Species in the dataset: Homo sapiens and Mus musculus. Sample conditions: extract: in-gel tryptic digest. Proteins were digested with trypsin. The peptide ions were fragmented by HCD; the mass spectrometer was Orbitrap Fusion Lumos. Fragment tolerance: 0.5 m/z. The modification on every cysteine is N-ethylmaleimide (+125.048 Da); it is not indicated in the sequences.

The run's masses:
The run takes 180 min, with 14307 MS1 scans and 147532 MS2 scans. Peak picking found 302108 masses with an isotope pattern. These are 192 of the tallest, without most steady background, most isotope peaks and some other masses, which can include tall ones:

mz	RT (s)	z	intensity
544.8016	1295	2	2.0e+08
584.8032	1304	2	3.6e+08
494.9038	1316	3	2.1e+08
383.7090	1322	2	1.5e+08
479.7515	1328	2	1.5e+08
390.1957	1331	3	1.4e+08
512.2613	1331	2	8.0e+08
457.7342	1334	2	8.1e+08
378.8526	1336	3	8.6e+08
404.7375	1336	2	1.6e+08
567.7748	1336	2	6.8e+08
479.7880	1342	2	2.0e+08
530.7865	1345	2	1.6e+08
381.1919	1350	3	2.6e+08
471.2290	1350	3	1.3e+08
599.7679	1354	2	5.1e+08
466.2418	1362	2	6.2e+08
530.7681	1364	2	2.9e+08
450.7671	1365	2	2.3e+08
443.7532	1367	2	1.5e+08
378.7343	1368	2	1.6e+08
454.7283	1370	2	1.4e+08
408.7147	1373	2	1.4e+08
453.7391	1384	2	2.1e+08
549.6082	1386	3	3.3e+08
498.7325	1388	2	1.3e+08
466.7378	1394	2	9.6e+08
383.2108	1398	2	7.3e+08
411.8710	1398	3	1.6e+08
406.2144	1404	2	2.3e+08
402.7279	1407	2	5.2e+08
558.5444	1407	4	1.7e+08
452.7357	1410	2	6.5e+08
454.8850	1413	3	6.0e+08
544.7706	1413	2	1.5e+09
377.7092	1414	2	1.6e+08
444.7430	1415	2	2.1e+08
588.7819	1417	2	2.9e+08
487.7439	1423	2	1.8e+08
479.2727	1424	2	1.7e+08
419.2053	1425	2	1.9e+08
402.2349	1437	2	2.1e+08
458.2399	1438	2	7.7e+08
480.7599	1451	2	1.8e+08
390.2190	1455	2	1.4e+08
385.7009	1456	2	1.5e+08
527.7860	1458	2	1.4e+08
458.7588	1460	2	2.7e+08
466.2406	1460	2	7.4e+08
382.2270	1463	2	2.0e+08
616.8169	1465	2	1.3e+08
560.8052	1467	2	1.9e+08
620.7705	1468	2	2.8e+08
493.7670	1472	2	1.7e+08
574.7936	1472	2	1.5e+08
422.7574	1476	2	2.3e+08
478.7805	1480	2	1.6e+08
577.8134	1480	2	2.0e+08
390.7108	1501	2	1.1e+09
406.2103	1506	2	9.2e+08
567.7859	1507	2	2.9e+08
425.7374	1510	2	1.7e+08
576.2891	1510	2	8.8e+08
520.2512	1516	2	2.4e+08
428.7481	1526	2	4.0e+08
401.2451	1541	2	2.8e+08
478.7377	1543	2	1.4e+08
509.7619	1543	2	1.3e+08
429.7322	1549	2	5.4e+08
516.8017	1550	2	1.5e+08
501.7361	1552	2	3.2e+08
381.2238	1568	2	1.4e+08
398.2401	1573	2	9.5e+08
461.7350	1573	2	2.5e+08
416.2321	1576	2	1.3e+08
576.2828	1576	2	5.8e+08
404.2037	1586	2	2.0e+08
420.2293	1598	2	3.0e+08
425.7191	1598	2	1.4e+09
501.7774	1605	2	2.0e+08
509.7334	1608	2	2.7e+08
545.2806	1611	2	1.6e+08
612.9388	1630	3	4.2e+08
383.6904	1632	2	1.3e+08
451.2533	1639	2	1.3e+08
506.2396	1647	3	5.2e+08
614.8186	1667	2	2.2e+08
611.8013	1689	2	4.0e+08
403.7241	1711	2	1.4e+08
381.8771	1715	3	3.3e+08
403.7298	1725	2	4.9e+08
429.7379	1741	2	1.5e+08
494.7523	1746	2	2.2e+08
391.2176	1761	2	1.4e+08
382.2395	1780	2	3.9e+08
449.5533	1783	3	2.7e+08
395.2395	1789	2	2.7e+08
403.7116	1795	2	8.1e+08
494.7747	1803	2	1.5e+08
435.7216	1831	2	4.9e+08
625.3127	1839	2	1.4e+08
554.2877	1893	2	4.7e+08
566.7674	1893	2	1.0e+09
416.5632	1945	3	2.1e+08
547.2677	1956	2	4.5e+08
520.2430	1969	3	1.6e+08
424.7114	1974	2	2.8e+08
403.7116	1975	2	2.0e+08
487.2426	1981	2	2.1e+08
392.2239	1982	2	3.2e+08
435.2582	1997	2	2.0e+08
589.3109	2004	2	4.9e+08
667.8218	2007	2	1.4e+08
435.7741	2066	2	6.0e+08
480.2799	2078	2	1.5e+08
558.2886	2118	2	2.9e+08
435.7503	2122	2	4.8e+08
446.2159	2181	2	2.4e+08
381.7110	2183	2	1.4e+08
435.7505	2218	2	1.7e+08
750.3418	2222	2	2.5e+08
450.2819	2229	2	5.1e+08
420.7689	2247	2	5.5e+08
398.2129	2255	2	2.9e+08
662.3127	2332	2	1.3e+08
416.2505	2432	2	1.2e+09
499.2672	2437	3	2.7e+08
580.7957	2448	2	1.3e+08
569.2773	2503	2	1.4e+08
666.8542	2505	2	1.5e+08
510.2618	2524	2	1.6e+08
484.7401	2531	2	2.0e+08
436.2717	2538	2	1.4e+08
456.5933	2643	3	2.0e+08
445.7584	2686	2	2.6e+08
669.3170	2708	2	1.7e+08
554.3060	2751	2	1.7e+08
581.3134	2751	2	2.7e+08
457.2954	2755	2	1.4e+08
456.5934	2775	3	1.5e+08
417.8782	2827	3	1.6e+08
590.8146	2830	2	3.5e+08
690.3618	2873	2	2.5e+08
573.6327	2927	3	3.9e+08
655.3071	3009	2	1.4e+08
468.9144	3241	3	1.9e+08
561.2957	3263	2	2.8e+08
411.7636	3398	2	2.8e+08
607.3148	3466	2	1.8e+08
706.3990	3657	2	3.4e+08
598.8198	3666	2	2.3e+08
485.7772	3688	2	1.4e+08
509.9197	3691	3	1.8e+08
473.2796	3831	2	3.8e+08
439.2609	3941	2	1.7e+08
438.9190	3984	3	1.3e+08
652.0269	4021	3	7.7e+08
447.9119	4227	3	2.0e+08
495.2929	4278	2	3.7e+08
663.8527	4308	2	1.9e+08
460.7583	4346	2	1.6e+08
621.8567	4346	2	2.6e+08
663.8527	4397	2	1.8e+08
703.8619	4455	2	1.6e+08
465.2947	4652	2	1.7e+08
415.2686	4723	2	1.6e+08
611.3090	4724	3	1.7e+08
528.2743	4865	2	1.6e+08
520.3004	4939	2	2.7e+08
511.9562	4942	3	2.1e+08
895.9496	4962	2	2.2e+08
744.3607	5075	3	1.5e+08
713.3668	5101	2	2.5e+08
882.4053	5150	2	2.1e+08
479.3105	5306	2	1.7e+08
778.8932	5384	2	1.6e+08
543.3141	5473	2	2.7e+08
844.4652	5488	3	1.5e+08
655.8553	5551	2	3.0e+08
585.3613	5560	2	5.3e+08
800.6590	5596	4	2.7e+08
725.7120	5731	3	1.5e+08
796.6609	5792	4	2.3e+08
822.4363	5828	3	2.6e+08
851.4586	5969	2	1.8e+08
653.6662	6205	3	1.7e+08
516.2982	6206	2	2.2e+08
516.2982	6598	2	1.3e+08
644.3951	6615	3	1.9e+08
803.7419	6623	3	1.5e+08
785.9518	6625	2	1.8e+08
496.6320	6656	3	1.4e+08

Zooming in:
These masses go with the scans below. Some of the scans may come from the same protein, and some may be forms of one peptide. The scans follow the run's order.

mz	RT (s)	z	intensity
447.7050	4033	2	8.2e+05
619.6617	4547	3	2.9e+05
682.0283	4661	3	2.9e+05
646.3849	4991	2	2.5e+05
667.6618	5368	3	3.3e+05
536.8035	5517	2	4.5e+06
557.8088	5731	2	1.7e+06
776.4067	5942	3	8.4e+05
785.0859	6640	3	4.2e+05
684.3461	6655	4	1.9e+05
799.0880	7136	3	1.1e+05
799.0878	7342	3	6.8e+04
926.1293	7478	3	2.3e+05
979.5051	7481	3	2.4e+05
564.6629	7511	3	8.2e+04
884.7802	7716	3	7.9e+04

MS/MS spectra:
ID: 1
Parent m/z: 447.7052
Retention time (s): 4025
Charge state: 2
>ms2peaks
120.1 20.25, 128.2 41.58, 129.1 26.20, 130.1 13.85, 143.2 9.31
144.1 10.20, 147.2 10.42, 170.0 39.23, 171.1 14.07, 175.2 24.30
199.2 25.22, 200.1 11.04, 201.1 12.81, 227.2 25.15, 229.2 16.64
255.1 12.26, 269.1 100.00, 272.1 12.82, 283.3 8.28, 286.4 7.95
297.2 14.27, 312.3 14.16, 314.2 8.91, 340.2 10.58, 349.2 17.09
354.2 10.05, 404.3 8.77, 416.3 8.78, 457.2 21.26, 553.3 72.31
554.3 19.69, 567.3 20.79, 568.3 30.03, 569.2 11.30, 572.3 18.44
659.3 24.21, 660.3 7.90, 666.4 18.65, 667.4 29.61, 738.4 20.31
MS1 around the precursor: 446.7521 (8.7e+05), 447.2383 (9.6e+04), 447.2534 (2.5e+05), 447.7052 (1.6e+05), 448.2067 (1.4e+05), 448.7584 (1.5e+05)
Marked peaks:
y1 147.2
y3 349.2
y5 553.3
y6 666.4
a1 201.1
a2 314.2
imm. F 120.1
y5 iso1 554.3
Call: CLGFSDK, fairly confident
From: Multifunctional protein CAD (CAD, P27708, Homo sapiens)

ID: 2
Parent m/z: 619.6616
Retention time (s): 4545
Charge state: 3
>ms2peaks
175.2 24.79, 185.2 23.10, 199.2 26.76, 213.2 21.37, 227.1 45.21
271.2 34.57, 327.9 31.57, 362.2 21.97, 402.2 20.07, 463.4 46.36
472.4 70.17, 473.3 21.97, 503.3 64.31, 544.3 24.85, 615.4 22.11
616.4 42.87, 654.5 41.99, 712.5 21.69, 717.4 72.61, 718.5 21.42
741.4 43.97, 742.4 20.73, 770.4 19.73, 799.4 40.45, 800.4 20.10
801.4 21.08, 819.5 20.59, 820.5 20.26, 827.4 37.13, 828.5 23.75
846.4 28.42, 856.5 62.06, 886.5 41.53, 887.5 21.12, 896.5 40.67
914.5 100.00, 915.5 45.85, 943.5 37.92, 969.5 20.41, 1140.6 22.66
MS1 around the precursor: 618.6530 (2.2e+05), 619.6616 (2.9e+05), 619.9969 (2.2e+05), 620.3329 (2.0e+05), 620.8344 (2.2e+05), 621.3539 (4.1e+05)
Marked peaks:
y1 175.2
y3 402.2
y4 503.3
y5 616.4
y6 717.4
y7 846.4
y8 943.5
y8²⁺ 472.4
y10²⁺ 544.3
b3²⁺ 213.2
b6 770.4
b7 827.4
b8 914.5
b10 1140.6
y2-NH3 271.2
b8-H2O 896.5
y6 iso1 718.5
b8 iso1 915.5
Call: [Acetyl]-LRLESEGSPETLTNLR, leaning
From: Very-long-chain (3R)-3-hydroxyacyl-CoA dehydratase 3 (HACD3, Q9P035, Homo sapiens), if the peptide is right

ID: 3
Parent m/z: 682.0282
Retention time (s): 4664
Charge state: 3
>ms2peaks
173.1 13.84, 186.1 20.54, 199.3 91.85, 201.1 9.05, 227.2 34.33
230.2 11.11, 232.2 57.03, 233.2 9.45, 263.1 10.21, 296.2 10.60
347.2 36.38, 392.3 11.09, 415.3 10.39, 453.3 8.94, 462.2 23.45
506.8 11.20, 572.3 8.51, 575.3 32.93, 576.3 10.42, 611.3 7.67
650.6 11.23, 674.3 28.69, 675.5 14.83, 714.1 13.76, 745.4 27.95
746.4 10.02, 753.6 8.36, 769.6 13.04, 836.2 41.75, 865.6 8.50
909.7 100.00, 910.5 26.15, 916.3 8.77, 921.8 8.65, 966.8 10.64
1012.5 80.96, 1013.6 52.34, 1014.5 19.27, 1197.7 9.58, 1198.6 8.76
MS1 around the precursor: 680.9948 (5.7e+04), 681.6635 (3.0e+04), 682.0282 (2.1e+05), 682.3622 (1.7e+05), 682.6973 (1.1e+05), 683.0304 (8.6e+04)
Marked peaks:
y2 232.2
y3 347.2
y4 462.2
y5 575.3
y6 674.3
y7 745.4
y10 1012.5
y10²⁺ 506.8
y12 1197.7
y14²⁺ 714.1
y16²⁺ 836.2
y17²⁺ 909.7
b2 227.2
b12²⁺ 650.6
y15-H2O²⁺ 769.6
a2 199.3
y5 iso1 576.3
y7 iso1 746.4
y10 iso1 1013.6
y12 iso1 1198.6
Call: LLFDETQGKPAVAVIDN[Deamidated]GR, fairly confident
From: Structural maintenance of chromosomes flexible hinge domain-containing protein 1 (SMCHD1, A6NHR9, Homo sapiens)

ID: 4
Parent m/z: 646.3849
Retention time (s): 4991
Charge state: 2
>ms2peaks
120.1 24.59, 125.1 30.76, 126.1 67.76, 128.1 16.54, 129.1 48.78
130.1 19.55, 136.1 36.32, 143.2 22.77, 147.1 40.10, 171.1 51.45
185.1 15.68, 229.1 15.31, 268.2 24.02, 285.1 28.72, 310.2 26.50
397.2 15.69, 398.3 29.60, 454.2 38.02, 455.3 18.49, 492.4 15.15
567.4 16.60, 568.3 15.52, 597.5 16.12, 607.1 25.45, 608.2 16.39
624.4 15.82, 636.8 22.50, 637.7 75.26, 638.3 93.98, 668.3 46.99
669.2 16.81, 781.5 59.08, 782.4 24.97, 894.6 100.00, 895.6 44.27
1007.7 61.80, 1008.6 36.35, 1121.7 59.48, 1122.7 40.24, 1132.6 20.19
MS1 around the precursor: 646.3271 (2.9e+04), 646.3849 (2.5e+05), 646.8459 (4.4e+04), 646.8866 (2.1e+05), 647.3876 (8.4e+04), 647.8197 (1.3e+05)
Marked peaks:
y1 147.1
y2 310.2
y3 397.2
y4 454.2
y5 567.4
y6 668.3
y7 781.5
y8 894.6
y9 1007.7
y10 1121.7
b1 171.1
b2 285.1
b3 398.3
b5 624.4
y1-H2O 129.1
b2-NH3 268.2
a1 143.2
parent-H2O²⁺ 637.7
parent-NH3²⁺ 638.3
imm. Y 136.1
y6 iso1 669.2
y7 iso1 782.4
y9 iso1 1008.6
y10 iso1 1122.7
Call: [Acetyl]-KNILLTIGSYK, fairly confident
From: Multifunctional protein CAD (CAD, P27708, Homo sapiens)

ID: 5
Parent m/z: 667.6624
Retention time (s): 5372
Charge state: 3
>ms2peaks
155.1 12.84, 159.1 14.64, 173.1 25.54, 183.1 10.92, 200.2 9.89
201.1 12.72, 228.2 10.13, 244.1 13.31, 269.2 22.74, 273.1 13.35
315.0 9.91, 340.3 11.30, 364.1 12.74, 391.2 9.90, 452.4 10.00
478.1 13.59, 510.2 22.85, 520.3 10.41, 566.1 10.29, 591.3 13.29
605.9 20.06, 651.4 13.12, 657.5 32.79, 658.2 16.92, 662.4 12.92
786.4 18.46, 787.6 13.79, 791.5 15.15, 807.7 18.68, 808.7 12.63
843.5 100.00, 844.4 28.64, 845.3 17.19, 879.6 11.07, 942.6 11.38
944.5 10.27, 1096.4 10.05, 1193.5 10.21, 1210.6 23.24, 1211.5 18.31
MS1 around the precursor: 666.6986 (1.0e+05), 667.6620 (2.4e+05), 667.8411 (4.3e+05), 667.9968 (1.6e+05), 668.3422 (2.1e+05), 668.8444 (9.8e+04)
Marked peaks:
y4 510.2
y5 657.5
y6 786.4
y7 843.5
y8 942.6
y11 1210.6
y11²⁺ 605.9
y12²⁺ 662.4
b2 201.1
b3 364.1
b7 791.5
y3-H2O 391.2
y11-NH3 1193.5
a2 173.1
y7 iso1 844.4
y11 iso1 1211.5
Call: SLYAENLPGNVGEFTAYR, confident
From: Leukocyte receptor cluster member 8 (LENG8, Q96PV6, Homo sapiens)

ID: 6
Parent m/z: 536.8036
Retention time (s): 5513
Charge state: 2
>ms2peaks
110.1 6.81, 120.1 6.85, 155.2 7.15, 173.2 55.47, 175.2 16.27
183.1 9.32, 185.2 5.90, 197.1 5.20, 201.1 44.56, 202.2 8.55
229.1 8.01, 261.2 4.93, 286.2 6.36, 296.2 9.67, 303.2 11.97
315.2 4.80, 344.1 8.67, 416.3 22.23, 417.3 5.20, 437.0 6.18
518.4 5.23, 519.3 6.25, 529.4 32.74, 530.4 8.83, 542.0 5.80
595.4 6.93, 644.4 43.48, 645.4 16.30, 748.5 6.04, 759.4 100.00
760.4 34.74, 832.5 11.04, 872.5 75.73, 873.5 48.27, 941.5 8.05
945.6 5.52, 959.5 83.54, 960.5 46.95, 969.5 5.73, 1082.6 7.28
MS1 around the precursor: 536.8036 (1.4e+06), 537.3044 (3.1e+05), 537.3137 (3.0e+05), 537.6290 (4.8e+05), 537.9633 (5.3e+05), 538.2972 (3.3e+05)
Marked peaks:
y1 175.2
y2 303.2
y3 416.3
y4 529.4
y5 644.4
y6 759.4
y7 872.5
y7²⁺ 437.0
y8 959.5
b2 201.1
y8-H2O 941.5
b2-H2O 183.1
b3-H2O 296.2
a2 173.2
y3 iso1 417.3
y4 iso1 530.4
y5 iso1 645.4
y6 iso1 760.4
y7 iso1 873.5
y8 iso1 960.5
Call: LSLDDLLQR, confident
From: Multifunctional protein CAD (CAD, P27708, Homo sapiens)

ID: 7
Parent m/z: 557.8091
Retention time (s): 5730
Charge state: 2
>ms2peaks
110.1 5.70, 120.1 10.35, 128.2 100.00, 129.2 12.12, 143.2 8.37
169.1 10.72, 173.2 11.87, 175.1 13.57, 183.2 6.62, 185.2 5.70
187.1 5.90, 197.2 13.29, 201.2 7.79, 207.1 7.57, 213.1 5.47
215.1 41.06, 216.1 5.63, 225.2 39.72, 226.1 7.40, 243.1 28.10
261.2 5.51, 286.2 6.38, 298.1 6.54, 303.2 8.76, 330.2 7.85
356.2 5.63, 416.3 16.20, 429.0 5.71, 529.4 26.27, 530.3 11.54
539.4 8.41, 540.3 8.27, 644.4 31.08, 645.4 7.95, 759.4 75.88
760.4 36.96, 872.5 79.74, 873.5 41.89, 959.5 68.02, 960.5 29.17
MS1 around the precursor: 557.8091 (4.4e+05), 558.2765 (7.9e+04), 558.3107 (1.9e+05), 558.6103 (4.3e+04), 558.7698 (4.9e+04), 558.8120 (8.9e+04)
Compared with scan 6, this peptide measures about 42.01 Da heavier. Shared peaks include scan 6's y1, y2, y3, y4, y5, y6, y7 and y8. Shifted by that mass: that scan's b2 to 243.1.
Marked peaks:
y1 175.1
y2 303.2
y3 416.3
y4 529.4
y5 644.4
y6 759.4
y7 872.5
y8 959.5
b2 243.1
b3 356.2
y2-NH3 286.2
b2-H2O 225.2
a1 128.2
a2 215.1
y4 iso1 530.3
y5 iso1 645.4
y6 iso1 760.4
y7 iso1 873.5
y8 iso1 960.5
Call: [Acetyl]-LSLDDLLQR, fairly confident
From: Multifunctional protein CAD (CAD, P27708, Homo sapiens)

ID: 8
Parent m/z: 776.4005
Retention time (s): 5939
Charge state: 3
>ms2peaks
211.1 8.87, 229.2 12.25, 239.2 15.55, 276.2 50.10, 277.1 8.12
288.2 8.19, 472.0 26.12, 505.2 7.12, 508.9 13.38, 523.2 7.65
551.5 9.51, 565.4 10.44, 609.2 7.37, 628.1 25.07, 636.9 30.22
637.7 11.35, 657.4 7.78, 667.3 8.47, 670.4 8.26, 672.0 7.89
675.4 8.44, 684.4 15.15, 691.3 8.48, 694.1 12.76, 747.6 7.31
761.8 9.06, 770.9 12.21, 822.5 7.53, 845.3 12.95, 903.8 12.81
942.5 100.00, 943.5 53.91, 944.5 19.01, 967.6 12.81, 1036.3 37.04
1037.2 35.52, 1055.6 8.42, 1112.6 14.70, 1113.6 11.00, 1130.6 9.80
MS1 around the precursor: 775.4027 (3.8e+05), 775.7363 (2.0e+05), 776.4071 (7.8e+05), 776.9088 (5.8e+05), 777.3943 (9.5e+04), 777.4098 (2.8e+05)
Marked peaks:
y2 276.2
y6 675.4
y8 845.3
y9 942.5
y9²⁺ 472.0
y10 1055.6
y11 1112.6
y17²⁺ 967.6
y18²⁺ 1036.3
b4 523.2
b6 822.5
b10²⁺ 636.9
y6-H2O 657.4
b2-H2O 239.2
b4-H2O 505.2
b10-H2O²⁺ 628.1
b11-H2O²⁺ 684.4
a2 229.2
b5-H2O or y18³⁺ 691.3
y9 iso1 943.5
y11 iso1 1113.6
Call: [Acetyl]-TLHEWLQQHGIPGLQGVDTR, fairly confident
From: Multifunctional protein CAD (CAD, P27708, Homo sapiens)

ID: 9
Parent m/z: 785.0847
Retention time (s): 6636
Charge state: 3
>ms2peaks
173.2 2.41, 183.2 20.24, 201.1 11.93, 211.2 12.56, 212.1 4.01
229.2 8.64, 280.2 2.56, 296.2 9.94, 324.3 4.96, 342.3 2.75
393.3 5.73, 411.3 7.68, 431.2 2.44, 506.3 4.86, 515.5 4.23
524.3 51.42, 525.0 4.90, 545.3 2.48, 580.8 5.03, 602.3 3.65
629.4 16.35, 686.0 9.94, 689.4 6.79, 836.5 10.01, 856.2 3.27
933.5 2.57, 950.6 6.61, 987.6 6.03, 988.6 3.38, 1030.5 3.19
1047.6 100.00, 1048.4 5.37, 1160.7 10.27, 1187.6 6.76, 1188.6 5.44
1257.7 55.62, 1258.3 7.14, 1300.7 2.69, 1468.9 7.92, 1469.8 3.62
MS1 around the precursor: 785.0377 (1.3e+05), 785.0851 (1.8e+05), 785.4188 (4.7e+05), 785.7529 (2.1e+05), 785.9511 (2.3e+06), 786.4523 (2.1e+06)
Marked peaks:
y3 431.2
y8 987.6
y10 1187.6
y11 1300.7
y13 1468.9
b2 229.2
b3 342.3
b19²⁺ 1030.5
b2-H2O 211.2
b3-H2O 324.3
b4-H2O 411.3
a2 201.1
y8 iso1 988.6
y10 iso1 1188.6
y13 iso1 1469.8
Call: VELSDVQNPAISITENVLHFK, confident
From: Very-long-chain (3R)-3-hydroxyacyl-CoA dehydratase 3 (HACD3, Q9P035, Homo sapiens)

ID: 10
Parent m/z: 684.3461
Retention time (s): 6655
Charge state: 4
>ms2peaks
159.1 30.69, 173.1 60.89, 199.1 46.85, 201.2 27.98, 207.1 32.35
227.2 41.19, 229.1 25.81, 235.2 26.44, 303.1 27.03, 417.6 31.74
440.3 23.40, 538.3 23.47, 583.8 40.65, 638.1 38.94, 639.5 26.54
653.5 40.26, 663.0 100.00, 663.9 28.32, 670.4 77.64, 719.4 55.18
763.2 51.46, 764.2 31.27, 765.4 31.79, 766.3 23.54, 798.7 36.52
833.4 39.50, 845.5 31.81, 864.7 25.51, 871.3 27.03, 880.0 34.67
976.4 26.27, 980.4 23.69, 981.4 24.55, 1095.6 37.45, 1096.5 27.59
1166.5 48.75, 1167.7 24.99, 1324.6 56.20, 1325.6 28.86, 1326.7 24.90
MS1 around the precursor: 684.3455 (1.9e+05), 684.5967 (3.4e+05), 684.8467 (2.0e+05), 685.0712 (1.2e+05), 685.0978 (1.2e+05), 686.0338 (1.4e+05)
Marked peaks:
y3 303.1
y4 440.3
y6 670.4
y7 833.4
y8 980.4
y9 1095.6
y10 1166.5
y10²⁺ 583.8
y12 1324.6
y12²⁺ 663.0
y13²⁺ 719.4
y14²⁺ 763.2
y15²⁺ 798.7
y16²⁺ 880.0
b2 227.2
b9 976.4
y2-NH3 229.1
b5-H2O 538.3
a2 199.1
y16-NH3²⁺ or y16-H2O²⁺ 871.3
y9 iso1 1096.5
y10 iso1 1167.7
y12 iso1 1325.6
Call: LLESLGYSLYASLGTADFYTEHGVK, confident
From: Multifunctional protein CAD (CAD, P27708, Homo sapiens)

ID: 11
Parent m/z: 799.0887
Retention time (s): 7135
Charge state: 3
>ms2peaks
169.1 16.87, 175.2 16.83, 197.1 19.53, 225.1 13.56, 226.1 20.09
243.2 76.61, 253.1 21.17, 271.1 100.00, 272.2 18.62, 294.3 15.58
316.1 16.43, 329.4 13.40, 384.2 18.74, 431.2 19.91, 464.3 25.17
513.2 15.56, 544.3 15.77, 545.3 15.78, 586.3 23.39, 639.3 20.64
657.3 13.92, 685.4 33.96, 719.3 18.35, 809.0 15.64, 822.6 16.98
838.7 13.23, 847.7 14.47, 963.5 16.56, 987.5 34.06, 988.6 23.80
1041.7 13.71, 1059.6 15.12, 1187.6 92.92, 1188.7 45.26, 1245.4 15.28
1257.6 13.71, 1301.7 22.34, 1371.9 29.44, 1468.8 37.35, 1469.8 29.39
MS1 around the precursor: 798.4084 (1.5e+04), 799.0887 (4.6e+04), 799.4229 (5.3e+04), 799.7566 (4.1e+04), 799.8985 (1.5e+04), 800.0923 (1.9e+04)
Compared with scan 9, this peptide measures about 42.01 Da heavier. Recurring here: scan 9's y3, y8, y10 and y13. Moved by the same mass: that scan's b2 to 271.1, b3 to 384.2.
Marked peaks:
y2 294.3
y3 431.2
y4 544.3
y8 987.5
y10 1187.6
y12 1371.9
y13 1468.8
y17²⁺ 963.5
b2 271.1
b3 384.2
b5 586.3
b6 685.4
b8²⁺ 464.3
b2-H2O 253.1
b12-H2O²⁺ 639.3
a2 243.2
y8 iso1 988.6
y10 iso1 1188.7
y13 iso1 1469.8
Call: [Acetyl]-VELSDVQNPAISITENVLHFK, fairly confident
From: Very-long-chain (3R)-3-hydroxyacyl-CoA dehydratase 3 (HACD3, Q9P035, Homo sapiens)

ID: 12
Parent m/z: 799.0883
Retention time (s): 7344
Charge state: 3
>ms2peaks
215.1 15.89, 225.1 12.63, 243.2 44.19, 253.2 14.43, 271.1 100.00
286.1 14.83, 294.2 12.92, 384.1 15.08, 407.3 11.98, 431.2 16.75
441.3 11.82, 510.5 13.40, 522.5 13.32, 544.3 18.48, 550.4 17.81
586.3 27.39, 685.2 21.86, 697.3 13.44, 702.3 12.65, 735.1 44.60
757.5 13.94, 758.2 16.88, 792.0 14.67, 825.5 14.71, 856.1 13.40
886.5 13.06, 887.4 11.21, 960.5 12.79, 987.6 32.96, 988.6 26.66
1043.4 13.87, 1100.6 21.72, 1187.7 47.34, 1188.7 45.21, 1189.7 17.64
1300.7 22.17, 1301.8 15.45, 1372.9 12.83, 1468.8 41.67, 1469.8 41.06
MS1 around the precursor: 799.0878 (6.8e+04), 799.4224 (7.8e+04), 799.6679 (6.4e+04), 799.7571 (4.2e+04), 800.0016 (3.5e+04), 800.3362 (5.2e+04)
Same precursor as scan 11, but 3 min later. Shared peaks include that scan's b5, b6, y2, y3, y4, y8, y10 and y13.
Marked peaks:
y2 294.2
y3 431.2
y4 544.3
y6 757.5
y7 886.5
y8 987.6
y9 1100.6
y10 1187.7
y11 1300.7
y13 1468.8
y13²⁺ 735.1
y14²⁺ 792.0
y15²⁺ 856.1
b2 271.1
b3 384.1
b5 586.3
b6 685.2
b7²⁺ 407.3
a2 243.2
y11 iso1 1301.8
y13 iso1 1469.8
Call: [Acetyl]-VELSDVQNPAISITENVLHFK, fairly confident
From: Very-long-chain (3R)-3-hydroxyacyl-CoA dehydratase 3 (HACD3, Q9P035, Homo sapiens)

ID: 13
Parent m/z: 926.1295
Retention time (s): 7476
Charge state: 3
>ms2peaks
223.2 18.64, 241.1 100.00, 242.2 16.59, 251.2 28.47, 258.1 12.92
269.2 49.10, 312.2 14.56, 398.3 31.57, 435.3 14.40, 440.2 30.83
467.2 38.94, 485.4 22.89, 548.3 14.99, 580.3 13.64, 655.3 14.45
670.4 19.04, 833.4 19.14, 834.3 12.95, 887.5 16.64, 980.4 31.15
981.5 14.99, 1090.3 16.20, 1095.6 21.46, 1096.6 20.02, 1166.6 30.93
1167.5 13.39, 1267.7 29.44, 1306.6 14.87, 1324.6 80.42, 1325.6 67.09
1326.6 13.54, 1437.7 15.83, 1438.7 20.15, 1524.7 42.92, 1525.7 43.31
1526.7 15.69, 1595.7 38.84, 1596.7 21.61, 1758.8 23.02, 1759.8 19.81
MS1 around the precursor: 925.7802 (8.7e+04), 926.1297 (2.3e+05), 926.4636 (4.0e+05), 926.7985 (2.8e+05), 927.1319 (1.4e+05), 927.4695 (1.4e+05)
Relative to scan 10, the neutral mass is about 42.01 Da heavier. The peaks in common include scan 10's y4, y6, y7, y8, y9, y10 and y12. Shifted by that mass: that scan's b2 to 269.2.
Marked peaks:
y4 440.2
y6 670.4
y7 833.4
y8 980.4
y9 1095.6
y9²⁺ 548.3
y10 1166.6
y11 1267.7
y12 1324.6
y13 1437.7
y14 1524.7
y15 1595.7
y16 1758.8
y20²⁺ 1090.3
b2 269.2
b3 398.3
b4 485.4
b6 655.3
b2-H2O 251.2
b4-H2O 467.2
b5-H2O 580.3
b8-H2O 887.5
a2 241.1
b24-H2O²⁺ or y12-H2O 1306.6
y7 iso1 834.3
y8 iso1 981.5
y10 iso1 1167.5
y12 iso1 1325.6
y14 iso1 1525.7
y15 iso1 1596.7
y16 iso1 1759.8
Call: [Acetyl]-LLESLGYSLYASLGTADFYTEHGVK, fairly confident
From: Multifunctional protein CAD (CAD, P27708, Homo sapiens)

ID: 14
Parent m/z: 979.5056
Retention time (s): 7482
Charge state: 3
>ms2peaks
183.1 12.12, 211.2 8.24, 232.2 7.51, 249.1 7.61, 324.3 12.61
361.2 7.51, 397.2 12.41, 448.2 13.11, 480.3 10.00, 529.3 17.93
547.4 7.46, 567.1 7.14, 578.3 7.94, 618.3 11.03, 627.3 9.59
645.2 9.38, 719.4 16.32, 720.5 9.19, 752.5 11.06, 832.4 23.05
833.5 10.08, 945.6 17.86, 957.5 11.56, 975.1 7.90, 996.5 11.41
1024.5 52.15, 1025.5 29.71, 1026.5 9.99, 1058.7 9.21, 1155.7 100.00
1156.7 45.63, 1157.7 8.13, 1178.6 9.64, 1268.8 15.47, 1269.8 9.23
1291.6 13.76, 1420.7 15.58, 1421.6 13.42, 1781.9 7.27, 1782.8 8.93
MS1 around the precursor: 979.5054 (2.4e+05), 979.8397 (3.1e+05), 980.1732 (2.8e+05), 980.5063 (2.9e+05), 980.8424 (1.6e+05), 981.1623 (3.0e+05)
Marked peaks:
y2 232.2
y3 361.2
y4 448.2
y5 547.4
y6 618.3
y7 719.4
y8 832.4
y9 945.6
y10 1058.7
y11 1155.7
y11²⁺ 578.3
y12 1268.8
y18²⁺ 957.5
b4 529.3
b9 1024.5
b11 1178.6
b12 1291.6
b13 1420.7
b16 1781.9
b14-H2O²⁺ 752.5
b18²⁺ or a9 996.5
y7 iso1 720.5
y8 iso1 833.5
b9 iso1 1025.5
y11 iso1 1156.7
y12 iso1 1269.8
b13 iso1 1421.6
b16 iso1 1782.8
Call: CGSRPPPGFPGLETM[Oxidation]LPLLLTAVSEGR, confident
From: Multifunctional protein CAD (CAD, P27708, Homo sapiens)

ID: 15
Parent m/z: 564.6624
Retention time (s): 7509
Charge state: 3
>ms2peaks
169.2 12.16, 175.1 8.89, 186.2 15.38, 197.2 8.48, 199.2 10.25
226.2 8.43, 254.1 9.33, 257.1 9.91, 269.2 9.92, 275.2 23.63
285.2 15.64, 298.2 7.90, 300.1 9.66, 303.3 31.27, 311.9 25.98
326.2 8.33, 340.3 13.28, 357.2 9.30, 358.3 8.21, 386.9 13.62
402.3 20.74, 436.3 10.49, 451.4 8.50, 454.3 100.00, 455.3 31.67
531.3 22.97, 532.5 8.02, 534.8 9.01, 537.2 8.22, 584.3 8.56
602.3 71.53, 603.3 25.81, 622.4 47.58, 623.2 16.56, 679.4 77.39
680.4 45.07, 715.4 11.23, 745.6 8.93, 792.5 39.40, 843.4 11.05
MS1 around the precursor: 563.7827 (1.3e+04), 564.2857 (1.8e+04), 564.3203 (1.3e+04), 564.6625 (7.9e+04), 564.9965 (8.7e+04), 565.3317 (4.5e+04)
Marked peaks:
y3 357.2
y4 454.3
y6 622.4
y6²⁺ 311.9
y7 679.4
y8 792.5
b2 303.3
b3 402.3
b4 531.3
b5 602.3
b6 715.4
y4-H2O 436.3
b2-H2O 285.2
a2 275.2
y3-NH3 or y7²⁺ 340.3
b5-H2O or b11²⁺ 584.3
y4 iso1 455.3
b4 iso1 532.5
b5 iso1 603.3
y6 iso1 623.2
y7 iso1 680.4
Call: [Acetyl]-LFVEALGQIGPAPPLK, fairly confident
From: Multifunctional protein CAD (CAD, P27708, Homo sapiens)

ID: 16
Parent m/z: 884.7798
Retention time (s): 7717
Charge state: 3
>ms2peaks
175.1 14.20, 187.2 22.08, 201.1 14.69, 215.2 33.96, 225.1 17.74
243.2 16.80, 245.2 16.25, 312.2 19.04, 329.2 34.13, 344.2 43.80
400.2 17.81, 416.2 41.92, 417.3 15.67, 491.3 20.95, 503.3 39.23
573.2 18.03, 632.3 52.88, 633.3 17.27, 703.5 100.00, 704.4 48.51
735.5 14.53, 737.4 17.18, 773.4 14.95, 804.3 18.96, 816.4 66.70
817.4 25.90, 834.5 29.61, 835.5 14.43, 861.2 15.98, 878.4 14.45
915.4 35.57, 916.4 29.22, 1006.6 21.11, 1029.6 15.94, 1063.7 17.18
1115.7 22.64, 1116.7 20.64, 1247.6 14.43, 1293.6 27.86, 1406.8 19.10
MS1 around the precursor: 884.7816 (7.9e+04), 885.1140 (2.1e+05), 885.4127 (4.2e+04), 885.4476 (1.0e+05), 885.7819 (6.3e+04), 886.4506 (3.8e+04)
Marked peaks:
y1 175.1
y3 329.2
y4 416.2
y5 503.3
y6 632.3
y7 703.5
y8 816.4
y9 915.4
y11 1115.7
b2 215.2
b3 344.2
b4 491.3
b6 735.5
b7 834.5
b9 1006.6
b12 1293.6
b13 1406.8
y3-NH3 312.2
a2 187.2
y4 iso1 417.3
y6 iso1 633.3
y7 iso1 704.4
y8 iso1 817.4
b7 iso1 835.5
Call: TLEFPFVN[Deamidated]GSAEIMSLVLAESSPGR, fairly confident
From: Structural maintenance of chromosomes flexible hinge domain-containing protein 1 (SMCHD1, A6NHR9, Homo sapiens)

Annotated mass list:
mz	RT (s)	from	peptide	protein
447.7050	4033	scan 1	CLGFSDK	CAD
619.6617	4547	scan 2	[Acetyl]-LRLESEGSPETLTNLR (uncertain)	HACD3, if the peptide is right
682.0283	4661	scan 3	LLFDETQGKPAVAVIDN[Deamidated]GR	SMCHD1
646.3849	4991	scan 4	[Acetyl]-KNILLTIGSYK	CAD
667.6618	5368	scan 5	SLYAENLPGNVGEFTAYR	LENG8
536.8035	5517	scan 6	LSLDDLLQR	CAD
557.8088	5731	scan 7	[Acetyl]-LSLDDLLQR	CAD
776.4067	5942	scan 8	[Acetyl]-TLHEWLQQHGIPGLQGVDTR	CAD
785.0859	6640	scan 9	VELSDVQNPAISITENVLHFK	HACD3
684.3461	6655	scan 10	LLESLGYSLYASLGTADFYTEHGVK	CAD
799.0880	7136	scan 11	[Acetyl]-VELSDVQNPAISITENVLHFK	HACD3
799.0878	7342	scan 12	[Acetyl]-VELSDVQNPAISITENVLHFK	HACD3
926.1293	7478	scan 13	[Acetyl]-LLESLGYSLYASLGTADFYTEHGVK	CAD
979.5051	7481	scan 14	CGSRPPPGFPGLETM[Oxidation]LPLLLTAVSEGR	CAD
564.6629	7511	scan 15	[Acetyl]-LFVEALGQIGPAPPLK	CAD
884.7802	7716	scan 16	TLEFPFVN[Deamidated]GSAEIMSLVLAESSPGR	SMCHD1

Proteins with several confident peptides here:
- Scans 1, 4, 6, 7, 8, 10, 13, 14 and 15: 7 peptides of Multifunctional protein CAD (CAD, P27708, Homo sapiens). These scans cover residues 103-122, 868-874, 1313-1323, 1334-1358, 1435-1450 and 1696-1731 of its 2225 residues.
- Scans 3 and 16: 2 peptides of Structural maintenance of chromosomes flexible hinge domain-containing protein 1 (SMCHD1, A6NHR9, Homo sapiens). These scans cover residues 169-187 and 1560-1584 of its 2005 residues.